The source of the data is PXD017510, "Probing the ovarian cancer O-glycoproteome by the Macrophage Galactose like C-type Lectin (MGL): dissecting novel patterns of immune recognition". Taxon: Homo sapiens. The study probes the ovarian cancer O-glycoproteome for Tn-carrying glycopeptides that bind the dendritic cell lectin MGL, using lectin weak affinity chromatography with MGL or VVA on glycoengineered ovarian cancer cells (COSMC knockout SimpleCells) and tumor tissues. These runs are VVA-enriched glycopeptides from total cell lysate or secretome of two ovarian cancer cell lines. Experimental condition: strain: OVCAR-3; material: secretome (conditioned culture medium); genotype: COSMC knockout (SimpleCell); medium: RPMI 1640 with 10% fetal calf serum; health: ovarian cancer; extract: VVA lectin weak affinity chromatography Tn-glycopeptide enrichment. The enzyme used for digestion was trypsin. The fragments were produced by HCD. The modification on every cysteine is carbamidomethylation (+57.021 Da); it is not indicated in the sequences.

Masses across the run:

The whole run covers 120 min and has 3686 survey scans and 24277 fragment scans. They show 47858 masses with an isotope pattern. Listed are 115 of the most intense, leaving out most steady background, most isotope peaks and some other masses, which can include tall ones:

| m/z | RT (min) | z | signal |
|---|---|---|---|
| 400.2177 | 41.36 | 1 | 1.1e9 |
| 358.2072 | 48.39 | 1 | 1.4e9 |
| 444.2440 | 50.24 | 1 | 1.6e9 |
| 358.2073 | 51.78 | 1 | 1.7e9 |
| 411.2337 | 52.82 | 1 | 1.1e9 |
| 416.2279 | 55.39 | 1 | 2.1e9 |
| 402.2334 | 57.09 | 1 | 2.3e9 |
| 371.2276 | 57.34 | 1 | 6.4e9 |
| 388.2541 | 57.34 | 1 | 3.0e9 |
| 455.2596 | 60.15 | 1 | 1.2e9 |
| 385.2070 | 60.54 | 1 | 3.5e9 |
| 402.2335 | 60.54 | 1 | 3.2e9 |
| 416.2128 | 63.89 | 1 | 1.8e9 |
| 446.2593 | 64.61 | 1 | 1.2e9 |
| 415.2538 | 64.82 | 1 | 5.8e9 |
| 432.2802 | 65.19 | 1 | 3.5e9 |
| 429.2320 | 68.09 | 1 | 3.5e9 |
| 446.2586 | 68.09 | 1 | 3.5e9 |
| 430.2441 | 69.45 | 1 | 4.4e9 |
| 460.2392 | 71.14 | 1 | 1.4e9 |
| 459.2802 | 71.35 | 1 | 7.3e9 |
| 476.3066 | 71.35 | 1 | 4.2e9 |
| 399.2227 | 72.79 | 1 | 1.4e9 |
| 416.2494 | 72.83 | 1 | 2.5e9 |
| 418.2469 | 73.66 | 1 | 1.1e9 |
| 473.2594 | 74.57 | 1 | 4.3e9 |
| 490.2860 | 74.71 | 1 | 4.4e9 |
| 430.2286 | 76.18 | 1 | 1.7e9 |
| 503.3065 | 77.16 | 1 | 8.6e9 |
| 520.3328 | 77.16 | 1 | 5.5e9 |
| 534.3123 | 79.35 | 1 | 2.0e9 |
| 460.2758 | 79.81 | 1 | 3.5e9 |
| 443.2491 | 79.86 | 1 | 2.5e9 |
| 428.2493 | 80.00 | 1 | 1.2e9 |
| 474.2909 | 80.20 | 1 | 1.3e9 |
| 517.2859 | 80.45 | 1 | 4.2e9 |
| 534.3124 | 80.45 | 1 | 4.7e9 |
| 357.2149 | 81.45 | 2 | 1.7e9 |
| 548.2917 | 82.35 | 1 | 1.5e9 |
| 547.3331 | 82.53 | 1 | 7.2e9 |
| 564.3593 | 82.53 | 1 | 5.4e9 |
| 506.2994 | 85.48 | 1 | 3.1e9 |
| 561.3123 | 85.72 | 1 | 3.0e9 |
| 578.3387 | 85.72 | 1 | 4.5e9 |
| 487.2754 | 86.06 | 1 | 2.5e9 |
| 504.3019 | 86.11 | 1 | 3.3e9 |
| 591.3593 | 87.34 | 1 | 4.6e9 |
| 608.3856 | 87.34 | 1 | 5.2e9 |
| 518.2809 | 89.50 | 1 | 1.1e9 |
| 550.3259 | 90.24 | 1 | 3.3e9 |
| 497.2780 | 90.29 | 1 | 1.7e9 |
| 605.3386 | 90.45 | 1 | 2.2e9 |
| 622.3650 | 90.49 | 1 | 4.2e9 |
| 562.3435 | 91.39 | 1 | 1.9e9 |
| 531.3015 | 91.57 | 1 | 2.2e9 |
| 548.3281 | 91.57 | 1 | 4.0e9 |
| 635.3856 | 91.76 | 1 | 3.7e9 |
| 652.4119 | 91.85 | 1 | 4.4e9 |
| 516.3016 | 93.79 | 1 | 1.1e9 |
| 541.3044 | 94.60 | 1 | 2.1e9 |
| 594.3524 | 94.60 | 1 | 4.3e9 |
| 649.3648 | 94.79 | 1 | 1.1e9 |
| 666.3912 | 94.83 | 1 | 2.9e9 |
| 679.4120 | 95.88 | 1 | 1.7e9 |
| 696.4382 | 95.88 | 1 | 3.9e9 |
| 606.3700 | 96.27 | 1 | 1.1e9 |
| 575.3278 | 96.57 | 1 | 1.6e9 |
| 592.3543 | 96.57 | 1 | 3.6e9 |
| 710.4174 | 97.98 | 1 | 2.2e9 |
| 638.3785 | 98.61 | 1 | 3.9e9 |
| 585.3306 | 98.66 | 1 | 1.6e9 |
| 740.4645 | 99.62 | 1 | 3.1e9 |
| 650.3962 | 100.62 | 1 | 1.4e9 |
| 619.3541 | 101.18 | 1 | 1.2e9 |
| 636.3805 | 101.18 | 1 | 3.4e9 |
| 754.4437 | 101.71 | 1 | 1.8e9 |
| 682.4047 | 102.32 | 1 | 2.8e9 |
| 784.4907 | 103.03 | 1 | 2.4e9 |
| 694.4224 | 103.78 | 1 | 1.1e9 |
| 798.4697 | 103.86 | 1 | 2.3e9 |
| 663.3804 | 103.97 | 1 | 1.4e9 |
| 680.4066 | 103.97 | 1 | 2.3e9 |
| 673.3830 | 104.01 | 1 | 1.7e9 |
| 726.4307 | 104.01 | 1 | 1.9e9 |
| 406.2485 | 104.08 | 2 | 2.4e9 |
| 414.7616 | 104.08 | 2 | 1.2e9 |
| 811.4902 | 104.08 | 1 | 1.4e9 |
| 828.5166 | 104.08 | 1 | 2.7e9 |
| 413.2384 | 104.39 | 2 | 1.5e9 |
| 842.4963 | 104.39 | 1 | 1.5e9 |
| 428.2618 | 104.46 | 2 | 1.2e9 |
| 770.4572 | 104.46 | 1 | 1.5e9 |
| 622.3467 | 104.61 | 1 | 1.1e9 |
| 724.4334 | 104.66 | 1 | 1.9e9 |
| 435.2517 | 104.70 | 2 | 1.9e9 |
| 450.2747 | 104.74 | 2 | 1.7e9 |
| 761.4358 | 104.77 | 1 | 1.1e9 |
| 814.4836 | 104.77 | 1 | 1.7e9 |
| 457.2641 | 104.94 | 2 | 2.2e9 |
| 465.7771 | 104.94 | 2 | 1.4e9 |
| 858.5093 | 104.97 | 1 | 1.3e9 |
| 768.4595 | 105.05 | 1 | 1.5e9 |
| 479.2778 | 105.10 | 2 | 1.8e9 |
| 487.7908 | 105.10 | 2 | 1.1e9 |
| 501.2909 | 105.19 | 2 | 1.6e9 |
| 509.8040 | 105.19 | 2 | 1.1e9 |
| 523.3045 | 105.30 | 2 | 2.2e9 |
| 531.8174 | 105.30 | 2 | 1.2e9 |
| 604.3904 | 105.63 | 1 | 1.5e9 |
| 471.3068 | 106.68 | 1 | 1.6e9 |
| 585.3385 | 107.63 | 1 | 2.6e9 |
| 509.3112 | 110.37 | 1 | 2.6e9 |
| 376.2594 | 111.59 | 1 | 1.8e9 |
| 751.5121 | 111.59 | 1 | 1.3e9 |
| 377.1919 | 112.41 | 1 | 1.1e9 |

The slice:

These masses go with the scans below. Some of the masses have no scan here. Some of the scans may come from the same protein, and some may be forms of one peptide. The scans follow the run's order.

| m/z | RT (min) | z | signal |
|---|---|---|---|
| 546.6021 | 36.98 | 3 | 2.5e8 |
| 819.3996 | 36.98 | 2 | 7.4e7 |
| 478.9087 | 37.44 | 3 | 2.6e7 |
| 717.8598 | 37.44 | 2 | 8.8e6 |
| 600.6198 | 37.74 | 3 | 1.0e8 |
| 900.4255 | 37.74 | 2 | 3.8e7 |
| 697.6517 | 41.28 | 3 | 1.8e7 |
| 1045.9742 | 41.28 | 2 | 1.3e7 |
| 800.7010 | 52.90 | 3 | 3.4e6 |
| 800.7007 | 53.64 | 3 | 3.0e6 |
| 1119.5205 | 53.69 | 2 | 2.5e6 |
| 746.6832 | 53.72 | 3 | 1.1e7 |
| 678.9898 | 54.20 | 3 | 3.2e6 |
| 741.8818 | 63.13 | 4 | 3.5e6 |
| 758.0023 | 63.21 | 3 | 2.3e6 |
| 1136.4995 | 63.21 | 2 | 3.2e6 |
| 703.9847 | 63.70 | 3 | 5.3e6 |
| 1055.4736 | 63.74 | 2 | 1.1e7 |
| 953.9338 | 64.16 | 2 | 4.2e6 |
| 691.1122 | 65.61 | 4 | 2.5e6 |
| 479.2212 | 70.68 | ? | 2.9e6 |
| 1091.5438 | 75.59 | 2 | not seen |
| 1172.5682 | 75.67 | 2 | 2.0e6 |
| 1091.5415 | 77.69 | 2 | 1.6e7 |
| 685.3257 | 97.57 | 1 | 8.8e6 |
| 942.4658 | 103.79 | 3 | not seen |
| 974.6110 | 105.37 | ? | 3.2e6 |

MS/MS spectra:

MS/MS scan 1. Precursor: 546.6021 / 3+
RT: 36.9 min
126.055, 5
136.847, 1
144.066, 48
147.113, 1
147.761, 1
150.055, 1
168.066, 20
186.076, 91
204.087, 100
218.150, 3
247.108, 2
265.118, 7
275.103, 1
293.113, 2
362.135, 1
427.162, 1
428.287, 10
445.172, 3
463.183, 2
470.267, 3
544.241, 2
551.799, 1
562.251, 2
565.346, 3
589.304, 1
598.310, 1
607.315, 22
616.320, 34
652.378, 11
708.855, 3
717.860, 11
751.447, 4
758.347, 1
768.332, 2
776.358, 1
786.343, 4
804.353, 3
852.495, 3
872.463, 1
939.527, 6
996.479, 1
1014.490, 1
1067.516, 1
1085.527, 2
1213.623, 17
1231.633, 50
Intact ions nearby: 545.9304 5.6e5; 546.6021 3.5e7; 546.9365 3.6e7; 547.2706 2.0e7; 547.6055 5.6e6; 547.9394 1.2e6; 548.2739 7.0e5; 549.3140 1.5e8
Interpretation: EYS[+203.0794]T[+203.0794]VSHPIAK, about even
Annotated peaks: 652.378 y6; 428.287 y4; 265.118 a2; 751.447 y7; 565.346 y5; 218.150 y2; 293.113 b2; 275.103 b2-H2O; 147.113 y1

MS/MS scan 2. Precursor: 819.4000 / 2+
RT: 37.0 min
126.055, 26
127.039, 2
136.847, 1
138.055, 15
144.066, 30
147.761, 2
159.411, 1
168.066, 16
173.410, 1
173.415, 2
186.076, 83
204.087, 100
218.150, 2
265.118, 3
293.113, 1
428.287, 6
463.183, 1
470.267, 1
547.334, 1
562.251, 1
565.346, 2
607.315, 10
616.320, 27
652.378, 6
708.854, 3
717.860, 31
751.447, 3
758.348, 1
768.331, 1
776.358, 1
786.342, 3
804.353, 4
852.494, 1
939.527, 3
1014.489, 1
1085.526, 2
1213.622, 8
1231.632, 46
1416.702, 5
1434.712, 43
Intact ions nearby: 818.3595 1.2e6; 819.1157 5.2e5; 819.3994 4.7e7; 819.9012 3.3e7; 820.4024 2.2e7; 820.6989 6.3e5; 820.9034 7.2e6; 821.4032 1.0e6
Interpretation: EYSTVSHPIAK, carrying O-linked sugar of composition HexNAc2 (+406.159 Da) at an undetermined site, highly likely
Annotated peaks: 204.087 ox HexNAc; 186.076 ox HexNAc-H2O; 1231.632 Y0; 1434.712 Y1; 717.860 Y1²⁺; 144.066 ox HexNAc fragment; 616.320 Y0²⁺; 168.066 ox HexNAc-2H2O; 138.055 ox HexNAc fragment; 428.287 y4; 652.378 y6; 804.353 b7; 939.527 y9; 786.342 b7-H2O; 265.118 a2; 751.447 y7; 565.346 y5; 1085.526 b10; 218.150 y2; 852.494 y8; 776.358 a7; 463.183 b4-H2O; 1014.489 b9; 293.113 b2; 470.267 y9²⁺; 562.251 b5-H2O

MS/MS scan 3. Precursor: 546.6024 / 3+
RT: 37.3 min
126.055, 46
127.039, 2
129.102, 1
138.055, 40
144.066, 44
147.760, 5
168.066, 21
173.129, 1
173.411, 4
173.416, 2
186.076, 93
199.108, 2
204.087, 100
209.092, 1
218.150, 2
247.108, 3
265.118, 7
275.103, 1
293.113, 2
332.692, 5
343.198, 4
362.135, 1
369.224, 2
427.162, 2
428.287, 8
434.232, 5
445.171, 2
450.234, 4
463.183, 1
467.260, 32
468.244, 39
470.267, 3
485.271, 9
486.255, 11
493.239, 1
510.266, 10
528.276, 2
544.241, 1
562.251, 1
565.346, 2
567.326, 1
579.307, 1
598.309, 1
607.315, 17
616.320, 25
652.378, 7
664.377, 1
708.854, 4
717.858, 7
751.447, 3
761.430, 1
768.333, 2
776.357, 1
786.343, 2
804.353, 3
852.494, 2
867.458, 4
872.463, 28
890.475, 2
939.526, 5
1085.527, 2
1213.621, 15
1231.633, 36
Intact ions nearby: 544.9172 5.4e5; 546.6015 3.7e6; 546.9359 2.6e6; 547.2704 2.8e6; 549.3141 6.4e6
Interpretation: EYSTVSHPIAK + O-linked sugar of composition HexNAc2 (+406.159 Da) (site open), highly likely
Annotated peaks: 204.087 ox HexNAc; 186.076 ox HexNAc-H2O; 144.066 ox HexNAc fragment; 138.055 ox HexNAc fragment; 1231.633 Y0; 616.320 Y0²⁺; 168.066 ox HexNAc-2H2O; 428.287 y4; 652.378 y6; 717.858 Y1²⁺; 265.118 a2; 939.526 y9; 751.447 y7; 804.353 b7; 470.267 y9²⁺; 218.150 y2; 786.343 b7-H2O; 852.494 y8; 565.346 y5; 1085.527 b10; 293.113 b2; 463.183 b4-H2O; 776.357 a7; 362.135 b3-H2O; 275.103 b2-H2O; 129.102 y1-H2O; 562.251 b5-H2O

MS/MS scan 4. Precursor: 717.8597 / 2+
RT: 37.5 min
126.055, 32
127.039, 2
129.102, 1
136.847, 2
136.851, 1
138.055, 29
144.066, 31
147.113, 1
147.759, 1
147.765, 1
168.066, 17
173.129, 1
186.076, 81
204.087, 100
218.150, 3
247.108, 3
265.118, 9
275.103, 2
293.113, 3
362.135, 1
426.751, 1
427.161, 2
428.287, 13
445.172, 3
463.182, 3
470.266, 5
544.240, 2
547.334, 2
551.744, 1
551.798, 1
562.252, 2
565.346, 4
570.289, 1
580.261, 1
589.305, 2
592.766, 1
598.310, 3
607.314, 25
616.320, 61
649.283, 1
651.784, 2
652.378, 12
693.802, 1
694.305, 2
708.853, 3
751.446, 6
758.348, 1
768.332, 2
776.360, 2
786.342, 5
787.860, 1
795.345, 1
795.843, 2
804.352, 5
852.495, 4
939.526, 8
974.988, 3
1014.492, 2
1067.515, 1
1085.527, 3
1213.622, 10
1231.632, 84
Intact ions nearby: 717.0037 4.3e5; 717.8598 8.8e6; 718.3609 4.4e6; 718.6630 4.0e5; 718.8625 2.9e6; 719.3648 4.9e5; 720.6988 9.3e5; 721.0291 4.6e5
Interpretation: EYSTVSHPIAK with O-linked sugar of composition HexNAc1 (+203.079 Da); the site is not settled, highly likely
Annotated peaks: 204.087 ox HexNAc; 1231.632 Y0; 186.076 ox HexNAc-H2O; 616.320 Y0²⁺; 144.066 ox HexNAc fragment; 138.055 ox HexNAc fragment; 168.066 ox HexNAc-2H2O; 428.287 y4; 652.378 y6; 265.118 a2; 939.526 y9; 751.446 y7; 470.266 y9²⁺; 786.342 b7-H2O; 804.352 b7; 565.346 y5; 852.495 y8; 293.113 b2; 218.150 y2; 1085.527 b10; 463.182 b4-H2O; 275.103 b2-H2O; 562.252 b5-H2O; 1014.492 b9; 776.360 a7; 147.113 y1; 551.798 y10²⁺; 129.102 y1-H2O; 1067.515 b10-H2O; 649.283 b6-H2O; 362.135 b3-H2O; 580.261 b5; 426.751 y8²⁺

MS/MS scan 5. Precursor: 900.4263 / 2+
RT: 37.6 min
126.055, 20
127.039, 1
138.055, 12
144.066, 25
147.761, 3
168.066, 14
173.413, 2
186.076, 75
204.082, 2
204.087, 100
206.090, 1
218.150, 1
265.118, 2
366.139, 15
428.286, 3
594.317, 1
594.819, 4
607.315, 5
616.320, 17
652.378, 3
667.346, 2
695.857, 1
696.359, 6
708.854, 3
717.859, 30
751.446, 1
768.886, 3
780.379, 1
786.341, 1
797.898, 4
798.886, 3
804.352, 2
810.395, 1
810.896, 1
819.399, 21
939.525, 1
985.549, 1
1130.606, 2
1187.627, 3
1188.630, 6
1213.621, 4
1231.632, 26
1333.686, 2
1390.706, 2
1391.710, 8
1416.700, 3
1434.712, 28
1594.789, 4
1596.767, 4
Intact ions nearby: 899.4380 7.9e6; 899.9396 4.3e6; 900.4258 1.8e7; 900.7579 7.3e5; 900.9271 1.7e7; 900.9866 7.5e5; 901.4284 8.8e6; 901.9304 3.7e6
Interpretation: EYSTVSHPIAK and O-linked sugar of composition HexNAc2Hex1 (+568.212 Da), position not fixed by the fragments, highly likely
Annotated peaks: 204.087 ox HexNAc; 186.076 ox HexNAc-H2O; 717.859 Y1²⁺; 1434.712 Y1; 1231.632 Y0; 144.066 ox HexNAc fragment; 616.320 Y0²⁺; 366.139 ox HexHexNAc; 168.066 ox HexNAc-2H2O; 138.055 ox HexNAc fragment; 428.286 y4; 652.378 y6; 804.352 b7; 265.118 a2; 939.525 y9; 751.446 y7; 218.150 y2; 786.341 b7-H2O

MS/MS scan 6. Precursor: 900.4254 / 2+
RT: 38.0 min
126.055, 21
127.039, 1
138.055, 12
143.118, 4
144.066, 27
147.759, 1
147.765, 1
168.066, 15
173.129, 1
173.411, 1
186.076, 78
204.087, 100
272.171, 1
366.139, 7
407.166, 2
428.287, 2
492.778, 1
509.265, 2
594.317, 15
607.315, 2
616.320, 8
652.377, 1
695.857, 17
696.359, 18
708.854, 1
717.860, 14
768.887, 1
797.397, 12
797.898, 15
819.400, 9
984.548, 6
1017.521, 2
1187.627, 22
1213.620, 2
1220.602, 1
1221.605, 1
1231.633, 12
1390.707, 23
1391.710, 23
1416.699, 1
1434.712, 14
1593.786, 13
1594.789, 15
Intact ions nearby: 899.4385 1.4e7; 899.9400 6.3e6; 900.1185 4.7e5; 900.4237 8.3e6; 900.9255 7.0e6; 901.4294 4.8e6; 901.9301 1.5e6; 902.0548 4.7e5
Interpretation: no peptide assigned

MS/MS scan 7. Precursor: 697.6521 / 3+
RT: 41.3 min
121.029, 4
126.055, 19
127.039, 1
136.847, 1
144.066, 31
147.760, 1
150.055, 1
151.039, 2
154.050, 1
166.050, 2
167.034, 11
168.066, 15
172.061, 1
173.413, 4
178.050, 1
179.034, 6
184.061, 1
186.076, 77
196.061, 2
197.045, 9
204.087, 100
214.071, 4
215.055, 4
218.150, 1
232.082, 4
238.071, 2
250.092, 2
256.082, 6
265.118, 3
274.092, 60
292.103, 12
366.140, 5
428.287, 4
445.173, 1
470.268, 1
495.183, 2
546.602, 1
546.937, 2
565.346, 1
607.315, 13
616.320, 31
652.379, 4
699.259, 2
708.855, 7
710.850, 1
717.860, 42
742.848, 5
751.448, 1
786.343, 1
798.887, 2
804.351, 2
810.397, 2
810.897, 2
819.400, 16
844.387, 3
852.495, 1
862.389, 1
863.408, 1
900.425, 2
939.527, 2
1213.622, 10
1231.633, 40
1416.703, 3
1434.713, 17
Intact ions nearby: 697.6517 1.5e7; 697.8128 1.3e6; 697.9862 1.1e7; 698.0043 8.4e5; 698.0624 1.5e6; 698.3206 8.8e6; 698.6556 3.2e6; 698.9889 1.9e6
Interpretation: EYSTVSHPIAK and O-linked sugar of composition HexNAc2Hex1NeuAc1 (+859.307 Da), position not fixed by the fragments, highly likely
Annotated peaks: 204.087 ox HexNAc; 186.076 ox HexNAc-H2O; 274.092 ox NeuAc-H2O; 717.860 Y1²⁺; 1231.633 Y0; 144.066 ox HexNAc fragment; 616.320 Y0²⁺; 1434.713 Y1; 168.066 ox HexNAc-2H2O; 292.103 ox NeuAc; 366.140 ox HexHexNAc; 652.379 y6; 428.287 y4; 265.118 a2; 939.527 y9; 804.351 b7; 218.150 y2; 852.495 y8; 751.448 y7; 786.343 b7-H2O; 470.268 y9²⁺; 565.346 y5

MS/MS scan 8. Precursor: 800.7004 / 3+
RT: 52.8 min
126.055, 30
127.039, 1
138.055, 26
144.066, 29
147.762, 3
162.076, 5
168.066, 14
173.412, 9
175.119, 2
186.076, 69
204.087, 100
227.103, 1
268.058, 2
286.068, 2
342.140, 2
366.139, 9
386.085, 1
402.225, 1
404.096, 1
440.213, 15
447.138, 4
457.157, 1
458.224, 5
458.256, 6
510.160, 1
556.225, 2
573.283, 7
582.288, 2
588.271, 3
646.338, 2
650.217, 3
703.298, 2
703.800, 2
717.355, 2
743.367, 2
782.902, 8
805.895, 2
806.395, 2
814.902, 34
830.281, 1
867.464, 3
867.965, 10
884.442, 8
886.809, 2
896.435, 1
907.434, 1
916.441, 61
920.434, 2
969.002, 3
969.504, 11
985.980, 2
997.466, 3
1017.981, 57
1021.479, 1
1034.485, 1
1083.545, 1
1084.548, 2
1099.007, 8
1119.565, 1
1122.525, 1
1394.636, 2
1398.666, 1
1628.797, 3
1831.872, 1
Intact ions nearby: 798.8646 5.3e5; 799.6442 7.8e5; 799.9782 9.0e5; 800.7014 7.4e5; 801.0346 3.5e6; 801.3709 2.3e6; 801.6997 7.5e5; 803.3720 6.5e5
Interpretation: unassigned

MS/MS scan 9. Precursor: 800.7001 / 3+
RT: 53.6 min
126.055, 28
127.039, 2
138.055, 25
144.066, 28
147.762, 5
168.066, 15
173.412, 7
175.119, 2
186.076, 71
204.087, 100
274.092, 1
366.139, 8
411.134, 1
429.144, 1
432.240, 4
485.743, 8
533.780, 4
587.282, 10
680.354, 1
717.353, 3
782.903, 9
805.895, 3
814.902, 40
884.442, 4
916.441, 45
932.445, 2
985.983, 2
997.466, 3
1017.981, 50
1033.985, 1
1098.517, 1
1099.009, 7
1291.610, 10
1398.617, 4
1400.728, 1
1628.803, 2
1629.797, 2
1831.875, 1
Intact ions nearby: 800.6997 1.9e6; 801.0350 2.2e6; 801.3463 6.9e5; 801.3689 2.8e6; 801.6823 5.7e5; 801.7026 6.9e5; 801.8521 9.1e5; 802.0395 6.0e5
Interpretation: unassigned

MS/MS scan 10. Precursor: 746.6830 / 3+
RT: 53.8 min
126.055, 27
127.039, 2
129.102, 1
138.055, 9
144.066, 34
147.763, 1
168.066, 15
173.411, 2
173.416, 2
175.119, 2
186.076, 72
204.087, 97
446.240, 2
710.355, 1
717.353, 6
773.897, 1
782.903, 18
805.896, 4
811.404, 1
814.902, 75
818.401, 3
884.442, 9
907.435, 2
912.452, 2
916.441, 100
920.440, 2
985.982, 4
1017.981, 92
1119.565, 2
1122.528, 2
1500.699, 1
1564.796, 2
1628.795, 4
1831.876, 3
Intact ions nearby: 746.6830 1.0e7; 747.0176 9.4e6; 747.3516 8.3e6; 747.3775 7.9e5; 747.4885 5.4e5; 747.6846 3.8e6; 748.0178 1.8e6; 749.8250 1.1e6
Interpretation: KSFM[+15.9949]SLTTPTQSER with O-linked sugar of composition HexNAc3 (+609.238 Da) (unlocalised), highly likely
Annotated peaks: 916.441 Y1²⁺; 204.087 ox HexNAc; 814.902 Y0²⁺; 186.076 ox HexNAc-H2O; 144.066 ox HexNAc fragment; 168.066 ox HexNAc-2H2O; 138.055 ox HexNAc fragment; 717.353 y6; 1628.795 Y0; 1831.876 Y1; 818.401 y7; 1119.565 y10; 446.240 b4-CH4SO; 912.452 b8; 175.119 y1; 710.355 b6; 1500.699 y13; 811.404 b7

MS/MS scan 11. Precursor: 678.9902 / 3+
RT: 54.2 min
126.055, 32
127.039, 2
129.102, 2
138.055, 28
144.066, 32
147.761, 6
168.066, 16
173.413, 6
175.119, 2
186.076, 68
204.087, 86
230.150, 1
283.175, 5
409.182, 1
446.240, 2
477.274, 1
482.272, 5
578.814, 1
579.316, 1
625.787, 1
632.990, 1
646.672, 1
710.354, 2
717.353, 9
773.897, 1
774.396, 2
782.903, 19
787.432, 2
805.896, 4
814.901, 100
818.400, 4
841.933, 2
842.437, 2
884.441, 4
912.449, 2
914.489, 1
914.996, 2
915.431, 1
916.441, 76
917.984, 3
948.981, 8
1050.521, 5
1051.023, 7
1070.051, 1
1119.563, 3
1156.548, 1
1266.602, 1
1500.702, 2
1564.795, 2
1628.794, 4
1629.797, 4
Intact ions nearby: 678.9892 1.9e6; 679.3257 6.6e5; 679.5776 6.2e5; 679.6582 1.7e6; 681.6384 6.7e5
Interpretation: KSFM[+15.9949]SLTTPTQSER and O-linked sugar of composition HexNAc2 (+406.159 Da), position not fixed by the fragments, highly likely
Annotated peaks: 814.901 Y0²⁺; 204.087 ox HexNAc; 916.441 Y1²⁺; 186.076 ox HexNAc-H2O; 144.066 ox HexNAc fragment; 138.055 ox HexNAc fragment; 168.066 ox HexNAc-2H2O; 717.353 y6; 1629.797 Y0 iso1; 818.400 y7; 1628.794 Y0; 1119.563 y10; 175.119 y1; 446.240 b4-CH4SO; 912.449 b8; 710.354 b6; 1500.702 y13; 1266.602 y11

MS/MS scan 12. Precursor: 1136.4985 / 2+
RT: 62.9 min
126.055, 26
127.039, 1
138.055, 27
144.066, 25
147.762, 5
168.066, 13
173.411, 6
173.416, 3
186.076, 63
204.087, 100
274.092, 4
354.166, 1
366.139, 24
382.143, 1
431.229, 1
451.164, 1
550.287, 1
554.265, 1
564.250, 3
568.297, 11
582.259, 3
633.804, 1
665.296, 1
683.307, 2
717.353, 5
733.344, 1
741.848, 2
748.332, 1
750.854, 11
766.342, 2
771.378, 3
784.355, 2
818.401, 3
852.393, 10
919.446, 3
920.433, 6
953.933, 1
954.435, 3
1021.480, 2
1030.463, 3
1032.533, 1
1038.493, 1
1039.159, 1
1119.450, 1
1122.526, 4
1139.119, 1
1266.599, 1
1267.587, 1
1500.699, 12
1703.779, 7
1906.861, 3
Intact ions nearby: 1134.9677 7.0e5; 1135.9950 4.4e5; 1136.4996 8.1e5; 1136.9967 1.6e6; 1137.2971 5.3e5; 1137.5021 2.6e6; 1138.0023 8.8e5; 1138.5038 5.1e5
Interpretation: SFM[+15.9949]SLTTPTQSER with O-linked sugar of composition HexNAc3Hex1 (+771.291 Da); the site is not settled, highly likely
Annotated peaks: 204.087 ox HexNAc; 186.076 ox HexNAc-H2O; 138.055 ox HexNAc fragment; 144.066 ox HexNAc fragment; 366.139 ox HexHexNAc; 168.066 ox HexNAc-2H2O; 1500.699 Y0; 750.854 Y0²⁺; 852.393 Y1²⁺; 1703.779 Y1; 717.353 y6; 919.446 y8; 564.250 b5-H2O; 818.401 y7; 582.259 b5; 784.355 b7; 683.307 b6; 766.342 b7-H2O; 451.164 b4-H2O; 554.265 a5; 382.143 b3; 1032.533 y9; 665.296 b6-H2O; 633.804 y11²⁺; 1266.599 y11

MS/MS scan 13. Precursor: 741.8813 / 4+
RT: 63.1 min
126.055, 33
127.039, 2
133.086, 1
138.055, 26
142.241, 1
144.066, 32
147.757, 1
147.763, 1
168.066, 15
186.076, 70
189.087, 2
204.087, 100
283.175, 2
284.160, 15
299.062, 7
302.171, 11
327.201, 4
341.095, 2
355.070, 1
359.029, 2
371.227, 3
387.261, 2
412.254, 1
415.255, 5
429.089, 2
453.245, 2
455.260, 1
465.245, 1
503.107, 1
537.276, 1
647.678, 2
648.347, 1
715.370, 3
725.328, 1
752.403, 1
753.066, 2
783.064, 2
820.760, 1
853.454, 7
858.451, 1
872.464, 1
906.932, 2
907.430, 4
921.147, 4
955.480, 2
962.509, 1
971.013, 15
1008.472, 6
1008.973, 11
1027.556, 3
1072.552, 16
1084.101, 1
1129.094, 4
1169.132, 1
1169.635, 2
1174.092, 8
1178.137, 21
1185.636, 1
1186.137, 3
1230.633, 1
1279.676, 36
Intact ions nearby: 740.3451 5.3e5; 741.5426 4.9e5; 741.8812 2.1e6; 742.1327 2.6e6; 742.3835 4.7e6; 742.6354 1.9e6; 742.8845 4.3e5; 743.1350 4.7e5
Interpretation: none found

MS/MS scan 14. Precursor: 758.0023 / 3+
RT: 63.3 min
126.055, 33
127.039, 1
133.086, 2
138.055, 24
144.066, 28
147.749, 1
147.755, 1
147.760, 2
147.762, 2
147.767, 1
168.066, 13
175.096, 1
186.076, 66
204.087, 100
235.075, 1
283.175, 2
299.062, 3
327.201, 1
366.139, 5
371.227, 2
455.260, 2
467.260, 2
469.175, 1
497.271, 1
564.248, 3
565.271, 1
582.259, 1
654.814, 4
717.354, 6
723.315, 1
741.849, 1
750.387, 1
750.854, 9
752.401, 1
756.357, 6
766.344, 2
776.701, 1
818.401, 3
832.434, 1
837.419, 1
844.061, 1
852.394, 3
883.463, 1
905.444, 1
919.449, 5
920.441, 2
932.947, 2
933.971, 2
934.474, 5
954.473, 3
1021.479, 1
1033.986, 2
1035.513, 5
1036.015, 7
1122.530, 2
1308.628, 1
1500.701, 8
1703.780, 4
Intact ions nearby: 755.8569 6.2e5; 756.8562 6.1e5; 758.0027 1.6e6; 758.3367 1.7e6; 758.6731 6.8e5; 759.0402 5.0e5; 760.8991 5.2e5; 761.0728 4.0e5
Interpretation: unidentified

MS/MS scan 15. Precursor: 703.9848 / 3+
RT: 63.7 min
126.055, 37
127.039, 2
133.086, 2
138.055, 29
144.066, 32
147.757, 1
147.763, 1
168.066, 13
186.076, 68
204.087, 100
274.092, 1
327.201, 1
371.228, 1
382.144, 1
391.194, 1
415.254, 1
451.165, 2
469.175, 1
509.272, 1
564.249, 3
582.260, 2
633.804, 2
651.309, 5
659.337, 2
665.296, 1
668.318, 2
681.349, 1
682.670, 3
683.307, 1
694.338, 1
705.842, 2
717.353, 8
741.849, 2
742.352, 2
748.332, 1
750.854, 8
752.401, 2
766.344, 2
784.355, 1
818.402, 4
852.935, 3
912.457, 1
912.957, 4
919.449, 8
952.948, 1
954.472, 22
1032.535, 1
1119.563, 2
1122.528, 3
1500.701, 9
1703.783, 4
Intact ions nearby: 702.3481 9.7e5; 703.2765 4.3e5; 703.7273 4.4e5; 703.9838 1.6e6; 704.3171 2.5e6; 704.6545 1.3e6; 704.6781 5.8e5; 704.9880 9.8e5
Interpretation: SFM[+15.9949]SLTTPTQSER with O-linked sugar of composition HexNAc3 (+609.238 Da) (unlocalised), highly likely
Annotated peaks: 204.087 ox HexNAc; 186.076 ox HexNAc-H2O; 144.066 ox HexNAc fragment; 138.055 ox HexNAc fragment; 168.066 ox HexNAc-2H2O; 1500.701 Y0; 717.353 y6; 919.449 y8; 750.854 Y0²⁺; 818.402 y7; 1703.783 Y1; 564.249 b5-H2O; 766.344 b7-H2O; 582.260 b5; 633.804 y11²⁺; 451.165 b4-H2O; 1119.563 y10; 683.307 b6; 469.175 b4; 391.194 y3; 1032.535 y9; 382.144 b3; 665.296 b6-H2O; 784.355 b7

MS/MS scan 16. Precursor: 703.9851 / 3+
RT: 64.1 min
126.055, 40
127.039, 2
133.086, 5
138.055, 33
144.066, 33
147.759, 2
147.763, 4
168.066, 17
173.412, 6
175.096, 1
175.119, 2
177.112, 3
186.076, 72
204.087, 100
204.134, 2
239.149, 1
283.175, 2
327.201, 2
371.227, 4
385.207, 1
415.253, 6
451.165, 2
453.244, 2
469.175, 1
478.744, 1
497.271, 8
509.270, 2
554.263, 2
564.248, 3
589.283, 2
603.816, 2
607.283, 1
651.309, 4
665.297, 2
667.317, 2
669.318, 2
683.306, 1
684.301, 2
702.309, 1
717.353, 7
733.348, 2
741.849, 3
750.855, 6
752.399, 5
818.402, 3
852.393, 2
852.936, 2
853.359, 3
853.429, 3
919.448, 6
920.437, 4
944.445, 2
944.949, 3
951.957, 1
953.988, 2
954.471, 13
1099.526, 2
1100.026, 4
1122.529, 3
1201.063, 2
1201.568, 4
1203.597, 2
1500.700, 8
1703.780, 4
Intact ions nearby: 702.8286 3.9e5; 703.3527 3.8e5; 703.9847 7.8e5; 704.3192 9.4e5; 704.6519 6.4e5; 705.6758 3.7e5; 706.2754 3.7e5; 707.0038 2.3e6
Interpretation: SFM[+15.9949]SLTTPTQSER with O-linked sugar of composition HexNAc3 (+609.238 Da); the site is not settled, highly likely
Annotated peaks: 204.087 ox HexNAc; 186.076 ox HexNAc-H2O; 144.066 ox HexNAc fragment; 138.055 ox HexNAc fragment; 168.066 ox HexNAc-2H2O; 1500.700 Y0; 717.353 y6; 919.448 y8; 750.855 Y0²⁺; 1703.780 Y1; 564.248 b5-H2O; 818.402 y7; 852.393 Y1²⁺; 451.165 b4-H2O; 175.119 y1; 665.297 b6-H2O; 469.175 b4; 683.306 b6

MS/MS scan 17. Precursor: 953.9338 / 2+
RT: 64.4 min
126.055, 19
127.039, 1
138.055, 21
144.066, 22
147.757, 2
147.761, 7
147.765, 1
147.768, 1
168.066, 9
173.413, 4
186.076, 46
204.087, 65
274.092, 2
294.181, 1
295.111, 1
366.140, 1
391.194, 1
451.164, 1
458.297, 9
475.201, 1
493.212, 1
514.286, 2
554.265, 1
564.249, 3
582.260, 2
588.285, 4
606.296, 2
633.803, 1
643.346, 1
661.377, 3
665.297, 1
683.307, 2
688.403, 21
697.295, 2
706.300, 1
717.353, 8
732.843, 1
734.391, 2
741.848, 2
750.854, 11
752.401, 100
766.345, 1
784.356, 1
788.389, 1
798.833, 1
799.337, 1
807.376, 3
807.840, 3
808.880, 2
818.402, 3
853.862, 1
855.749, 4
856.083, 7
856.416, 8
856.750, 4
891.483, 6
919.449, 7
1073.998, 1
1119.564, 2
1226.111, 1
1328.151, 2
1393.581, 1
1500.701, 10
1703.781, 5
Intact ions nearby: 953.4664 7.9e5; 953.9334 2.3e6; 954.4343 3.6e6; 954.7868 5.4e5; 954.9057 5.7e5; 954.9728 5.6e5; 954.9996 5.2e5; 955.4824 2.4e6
Interpretation: S[+203.0794]FM[+15.9949]S[+203.0794]LTTPTQSER, less likely / SFM[+15.9949]SLTTPT[+203.0794]QS[+203.0794]ER, less likely
The peaks do not settle the modification site.
Annotated peaks (first sequence): 717.353 y6; 919.449 y8; 818.402 y7; 808.880 y12²⁺; 391.194 y3

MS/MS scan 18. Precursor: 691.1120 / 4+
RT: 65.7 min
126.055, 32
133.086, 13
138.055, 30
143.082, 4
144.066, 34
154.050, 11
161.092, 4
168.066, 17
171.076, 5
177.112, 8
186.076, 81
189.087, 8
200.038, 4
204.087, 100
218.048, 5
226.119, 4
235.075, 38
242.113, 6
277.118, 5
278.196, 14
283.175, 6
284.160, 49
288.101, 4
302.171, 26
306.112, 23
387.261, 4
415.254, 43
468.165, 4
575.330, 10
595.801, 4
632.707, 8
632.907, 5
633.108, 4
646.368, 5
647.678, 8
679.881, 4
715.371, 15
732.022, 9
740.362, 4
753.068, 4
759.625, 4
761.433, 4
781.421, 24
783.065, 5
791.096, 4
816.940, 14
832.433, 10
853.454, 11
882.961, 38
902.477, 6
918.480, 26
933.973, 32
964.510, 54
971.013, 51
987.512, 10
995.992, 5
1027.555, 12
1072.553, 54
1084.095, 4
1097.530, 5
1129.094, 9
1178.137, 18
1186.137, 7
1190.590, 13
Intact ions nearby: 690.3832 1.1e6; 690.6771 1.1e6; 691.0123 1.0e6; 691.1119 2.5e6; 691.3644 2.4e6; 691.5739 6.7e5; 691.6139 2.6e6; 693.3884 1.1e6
Interpretation: unassigned

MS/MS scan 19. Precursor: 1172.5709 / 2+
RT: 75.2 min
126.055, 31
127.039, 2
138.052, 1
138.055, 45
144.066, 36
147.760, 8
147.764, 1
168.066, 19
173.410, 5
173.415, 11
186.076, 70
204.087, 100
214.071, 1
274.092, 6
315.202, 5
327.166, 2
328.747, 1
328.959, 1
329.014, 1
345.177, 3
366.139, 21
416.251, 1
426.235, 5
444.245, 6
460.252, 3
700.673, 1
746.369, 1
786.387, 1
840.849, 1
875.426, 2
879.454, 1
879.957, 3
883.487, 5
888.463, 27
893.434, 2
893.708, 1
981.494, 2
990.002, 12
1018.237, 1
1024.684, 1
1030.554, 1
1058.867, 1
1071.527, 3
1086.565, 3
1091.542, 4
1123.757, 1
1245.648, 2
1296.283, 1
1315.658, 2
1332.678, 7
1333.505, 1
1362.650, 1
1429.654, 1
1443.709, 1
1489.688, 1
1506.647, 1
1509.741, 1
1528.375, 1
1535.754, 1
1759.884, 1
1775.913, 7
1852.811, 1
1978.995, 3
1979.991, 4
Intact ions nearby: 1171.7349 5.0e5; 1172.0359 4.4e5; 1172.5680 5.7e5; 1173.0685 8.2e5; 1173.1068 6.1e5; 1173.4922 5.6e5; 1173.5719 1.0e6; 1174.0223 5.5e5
Interpretation: VSGTVSTNFPQTIEPAK, carrying O-linked sugar of composition HexNAc2Hex1 (+568.212 Da) at an undetermined site, highly likely
Annotated peaks: 204.087 ox HexNAc; 186.076 ox HexNAc-H2O; 138.055 ox HexNAc fragment; 144.066 ox HexNAc fragment; 888.463 Y0²⁺; 366.139 ox HexHexNAc; 168.066 ox HexNAc-2H2O; 990.002 Y1²⁺; 1775.913 Y0; 1332.678 b13; 444.245 b5; 315.202 y3; 883.487 y8; 426.235 b5-H2O; 1979.991 Y1 iso1; 345.177 b4; 1978.995 Y1; 893.434 b9; 327.166 b4-H2O; 875.426 b9-H2O; 1245.648 y11; 1315.658 b13-NH3; 746.369 b8; 1443.709 b14-H2O; 416.251 a5; 1030.554 y9

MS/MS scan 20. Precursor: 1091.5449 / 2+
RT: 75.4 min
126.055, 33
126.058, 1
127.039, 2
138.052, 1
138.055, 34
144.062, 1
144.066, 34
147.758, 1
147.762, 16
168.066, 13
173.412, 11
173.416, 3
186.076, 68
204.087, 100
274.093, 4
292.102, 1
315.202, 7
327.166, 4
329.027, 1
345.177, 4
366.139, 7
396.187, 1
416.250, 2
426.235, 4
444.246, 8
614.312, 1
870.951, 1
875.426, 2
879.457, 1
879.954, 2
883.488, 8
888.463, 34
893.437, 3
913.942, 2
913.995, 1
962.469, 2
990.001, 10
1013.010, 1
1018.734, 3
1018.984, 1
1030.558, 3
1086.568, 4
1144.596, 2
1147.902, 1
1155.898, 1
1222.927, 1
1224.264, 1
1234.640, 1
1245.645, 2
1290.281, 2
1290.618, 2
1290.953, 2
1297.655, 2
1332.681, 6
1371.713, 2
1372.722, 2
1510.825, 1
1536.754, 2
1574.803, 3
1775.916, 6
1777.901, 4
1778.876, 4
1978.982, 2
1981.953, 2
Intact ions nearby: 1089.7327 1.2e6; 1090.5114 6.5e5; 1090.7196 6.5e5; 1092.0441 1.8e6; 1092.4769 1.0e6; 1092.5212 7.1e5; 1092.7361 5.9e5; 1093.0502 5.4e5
Interpretation: VS[+203.0794]GT[+203.0794]VSTNFPQTIEPAK, less likely / VSGTVS[+203.0794]T[+203.0794]NFPQTIEPAK, less likely
The peaks do not settle the modification site.
Annotated peaks (first sequence): 444.246 y4; 883.488 y8; 315.202 y3; 1332.681 y12; 426.235 y4-H2O; 1030.558 y9; 1245.645 y11; 1144.596 y10

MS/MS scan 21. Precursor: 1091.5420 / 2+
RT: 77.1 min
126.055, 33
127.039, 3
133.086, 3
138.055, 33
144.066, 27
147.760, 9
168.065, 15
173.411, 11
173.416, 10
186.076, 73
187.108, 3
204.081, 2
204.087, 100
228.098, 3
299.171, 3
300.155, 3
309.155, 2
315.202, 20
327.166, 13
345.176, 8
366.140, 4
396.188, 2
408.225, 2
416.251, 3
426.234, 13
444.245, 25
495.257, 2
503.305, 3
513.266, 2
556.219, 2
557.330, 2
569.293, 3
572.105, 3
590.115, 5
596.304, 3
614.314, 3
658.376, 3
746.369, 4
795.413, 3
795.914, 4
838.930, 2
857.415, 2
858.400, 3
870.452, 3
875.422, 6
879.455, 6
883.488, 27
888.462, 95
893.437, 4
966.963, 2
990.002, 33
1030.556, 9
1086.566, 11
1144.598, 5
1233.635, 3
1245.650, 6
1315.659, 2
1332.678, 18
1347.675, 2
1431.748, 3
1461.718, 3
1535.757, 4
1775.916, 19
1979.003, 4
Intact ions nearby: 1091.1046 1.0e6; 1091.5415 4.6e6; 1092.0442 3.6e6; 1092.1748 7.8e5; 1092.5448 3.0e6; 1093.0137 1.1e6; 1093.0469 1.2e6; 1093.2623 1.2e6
Interpretation: no confident match

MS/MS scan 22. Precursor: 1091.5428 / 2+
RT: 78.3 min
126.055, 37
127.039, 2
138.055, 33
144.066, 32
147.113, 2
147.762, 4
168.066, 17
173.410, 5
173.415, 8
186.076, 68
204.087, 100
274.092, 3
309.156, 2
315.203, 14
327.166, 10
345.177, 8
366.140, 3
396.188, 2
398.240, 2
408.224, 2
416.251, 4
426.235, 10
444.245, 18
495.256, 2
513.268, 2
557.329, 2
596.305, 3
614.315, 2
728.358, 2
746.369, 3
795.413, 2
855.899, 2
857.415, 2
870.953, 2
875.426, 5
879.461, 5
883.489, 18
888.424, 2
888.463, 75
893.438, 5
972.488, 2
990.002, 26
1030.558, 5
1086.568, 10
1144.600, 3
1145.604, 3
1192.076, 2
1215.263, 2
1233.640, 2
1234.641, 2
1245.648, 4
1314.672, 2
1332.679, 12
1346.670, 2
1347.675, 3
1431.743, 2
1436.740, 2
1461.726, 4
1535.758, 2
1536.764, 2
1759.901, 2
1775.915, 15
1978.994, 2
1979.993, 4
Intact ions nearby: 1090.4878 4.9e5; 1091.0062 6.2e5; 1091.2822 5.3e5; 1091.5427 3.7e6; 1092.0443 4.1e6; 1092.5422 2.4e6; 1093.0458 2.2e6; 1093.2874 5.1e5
Interpretation: VS[+203.0794]GT[+203.0794]VSTNFPQTIEPAK, about even
Annotated peaks: 883.489 y8; 444.245 y4; 315.203 y3; 1332.679 y12; 426.235 y4-H2O; 1030.558 y9; 1245.648 y11; 1145.604 y10 iso1; 1144.600 y10; 557.329 y5; 1431.743 y13; 1314.672 y12-H2O; 147.113 y1

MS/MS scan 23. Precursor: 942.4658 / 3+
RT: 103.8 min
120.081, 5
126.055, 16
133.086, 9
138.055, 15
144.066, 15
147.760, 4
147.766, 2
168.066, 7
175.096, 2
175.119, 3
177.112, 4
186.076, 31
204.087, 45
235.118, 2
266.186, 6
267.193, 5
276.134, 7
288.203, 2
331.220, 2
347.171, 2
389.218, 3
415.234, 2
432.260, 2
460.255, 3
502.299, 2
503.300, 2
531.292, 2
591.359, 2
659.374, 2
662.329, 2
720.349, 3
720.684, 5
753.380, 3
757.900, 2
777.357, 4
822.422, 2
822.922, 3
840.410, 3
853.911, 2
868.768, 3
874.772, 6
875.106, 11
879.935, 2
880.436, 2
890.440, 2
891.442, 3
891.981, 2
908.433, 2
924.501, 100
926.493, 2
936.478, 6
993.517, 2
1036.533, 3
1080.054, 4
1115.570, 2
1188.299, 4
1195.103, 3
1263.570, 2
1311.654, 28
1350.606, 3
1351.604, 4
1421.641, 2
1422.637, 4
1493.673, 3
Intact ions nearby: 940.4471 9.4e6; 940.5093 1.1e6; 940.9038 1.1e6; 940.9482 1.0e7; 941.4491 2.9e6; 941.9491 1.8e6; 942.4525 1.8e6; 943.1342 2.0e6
Interpretation: unknown

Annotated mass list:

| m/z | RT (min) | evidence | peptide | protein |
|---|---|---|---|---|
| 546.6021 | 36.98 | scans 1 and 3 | EYSTVSHPIAK, carrying O-linked sugar of composition HexNAc2 (+406.159 Da) at an undetermined site | VCAN |
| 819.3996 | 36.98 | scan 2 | EYSTVSHPIAK, carrying O-linked sugar of composition HexNAc2 (+406.159 Da) at an undetermined site | VCAN |
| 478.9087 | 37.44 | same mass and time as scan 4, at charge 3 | EYSTVSHPIAK with O-linked sugar of composition HexNAc1 (+203.079 Da); the site is not settled | VCAN |
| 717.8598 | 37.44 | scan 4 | EYSTVSHPIAK, carrying O-linked sugar of composition HexNAc1 (+203.079 Da) at an undetermined site | VCAN |
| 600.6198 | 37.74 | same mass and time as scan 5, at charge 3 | EYSTVSHPIAK and O-linked sugar of composition HexNAc2Hex1 (+568.212 Da), position not fixed by the fragments | VCAN |
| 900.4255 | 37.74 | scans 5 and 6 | EYSTVSHPIAK + O-linked sugar of composition HexNAc2Hex1 (+568.212 Da) (site open) | VCAN |
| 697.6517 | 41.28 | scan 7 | EYSTVSHPIAK, carrying O-linked sugar of composition HexNAc2Hex1NeuAc1 (+859.307 Da) at an undetermined site | VCAN |
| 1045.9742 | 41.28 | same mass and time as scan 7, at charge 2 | EYSTVSHPIAK, carrying O-linked sugar of composition HexNAc2Hex1NeuAc1 (+859.307 Da) at an undetermined site | VCAN |
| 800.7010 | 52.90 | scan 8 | not assigned | - |
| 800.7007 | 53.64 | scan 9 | not assigned | - |
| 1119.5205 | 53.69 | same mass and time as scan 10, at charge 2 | KSFM[+15.9949]SLTTPTQSER with O-linked sugar of composition HexNAc3 (+609.238 Da); the site is not settled | VCAN |
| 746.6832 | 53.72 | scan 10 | KSFM[+15.9949]SLTTPTQSER with O-linked sugar of composition HexNAc3 (+609.238 Da); the site is not settled | VCAN |
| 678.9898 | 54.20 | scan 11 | KSFM[+15.9949]SLTTPTQSER with O-linked sugar of composition HexNAc2 (+406.159 Da) (unlocalised) | VCAN |
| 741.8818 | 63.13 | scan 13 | not assigned | - |
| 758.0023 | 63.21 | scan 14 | not assigned | - |
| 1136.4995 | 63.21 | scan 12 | SFM[+15.9949]SLTTPTQSER plus O-linked sugar of composition HexNAc3Hex1 (+771.291 Da), site not determined | VCAN |
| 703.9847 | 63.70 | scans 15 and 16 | SFM[+15.9949]SLTTPTQSER plus O-linked sugar of composition HexNAc3 (+609.238 Da), site not determined | VCAN |
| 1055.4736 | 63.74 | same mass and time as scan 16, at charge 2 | SFM[+15.9949]SLTTPTQSER plus O-linked sugar of composition HexNAc3 (+609.238 Da), site not determined | VCAN |
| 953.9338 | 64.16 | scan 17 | S[+203.0794]FM[+15.9949]S[+203.0794]LTTPTQSER (only a guess) | VCAN, if the peptide is right |
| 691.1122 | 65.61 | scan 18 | not assigned | - |
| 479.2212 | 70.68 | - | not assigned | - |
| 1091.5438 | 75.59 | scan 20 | VS[+203.0794]GT[+203.0794]VSTNFPQTIEPAK (only a guess) | VCAN, if the peptide is right |
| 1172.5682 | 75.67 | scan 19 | VSGTVSTNFPQTIEPAK with O-linked sugar of composition HexNAc2Hex1 (+568.212 Da); the site is not settled | VCAN |
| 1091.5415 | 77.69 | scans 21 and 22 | VS[+203.0794]GT[+203.0794]VSTNFPQTIEPAK (only a guess) | VCAN, if the peptide is right |
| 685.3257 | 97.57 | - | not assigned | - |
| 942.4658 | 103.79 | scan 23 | not assigned | - |
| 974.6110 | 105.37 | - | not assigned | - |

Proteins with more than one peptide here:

- Scans 2, 3, 4, 5, 7, 10, 11, 12, 15, 16 and 19: 4 peptides of Versican core protein (VCAN, P13611). These scans cover residues 1771-1784, 1940-1950 and 2080-2096 of its 3396 residues. Scans 1, 17, 20 and 22 may belong here too.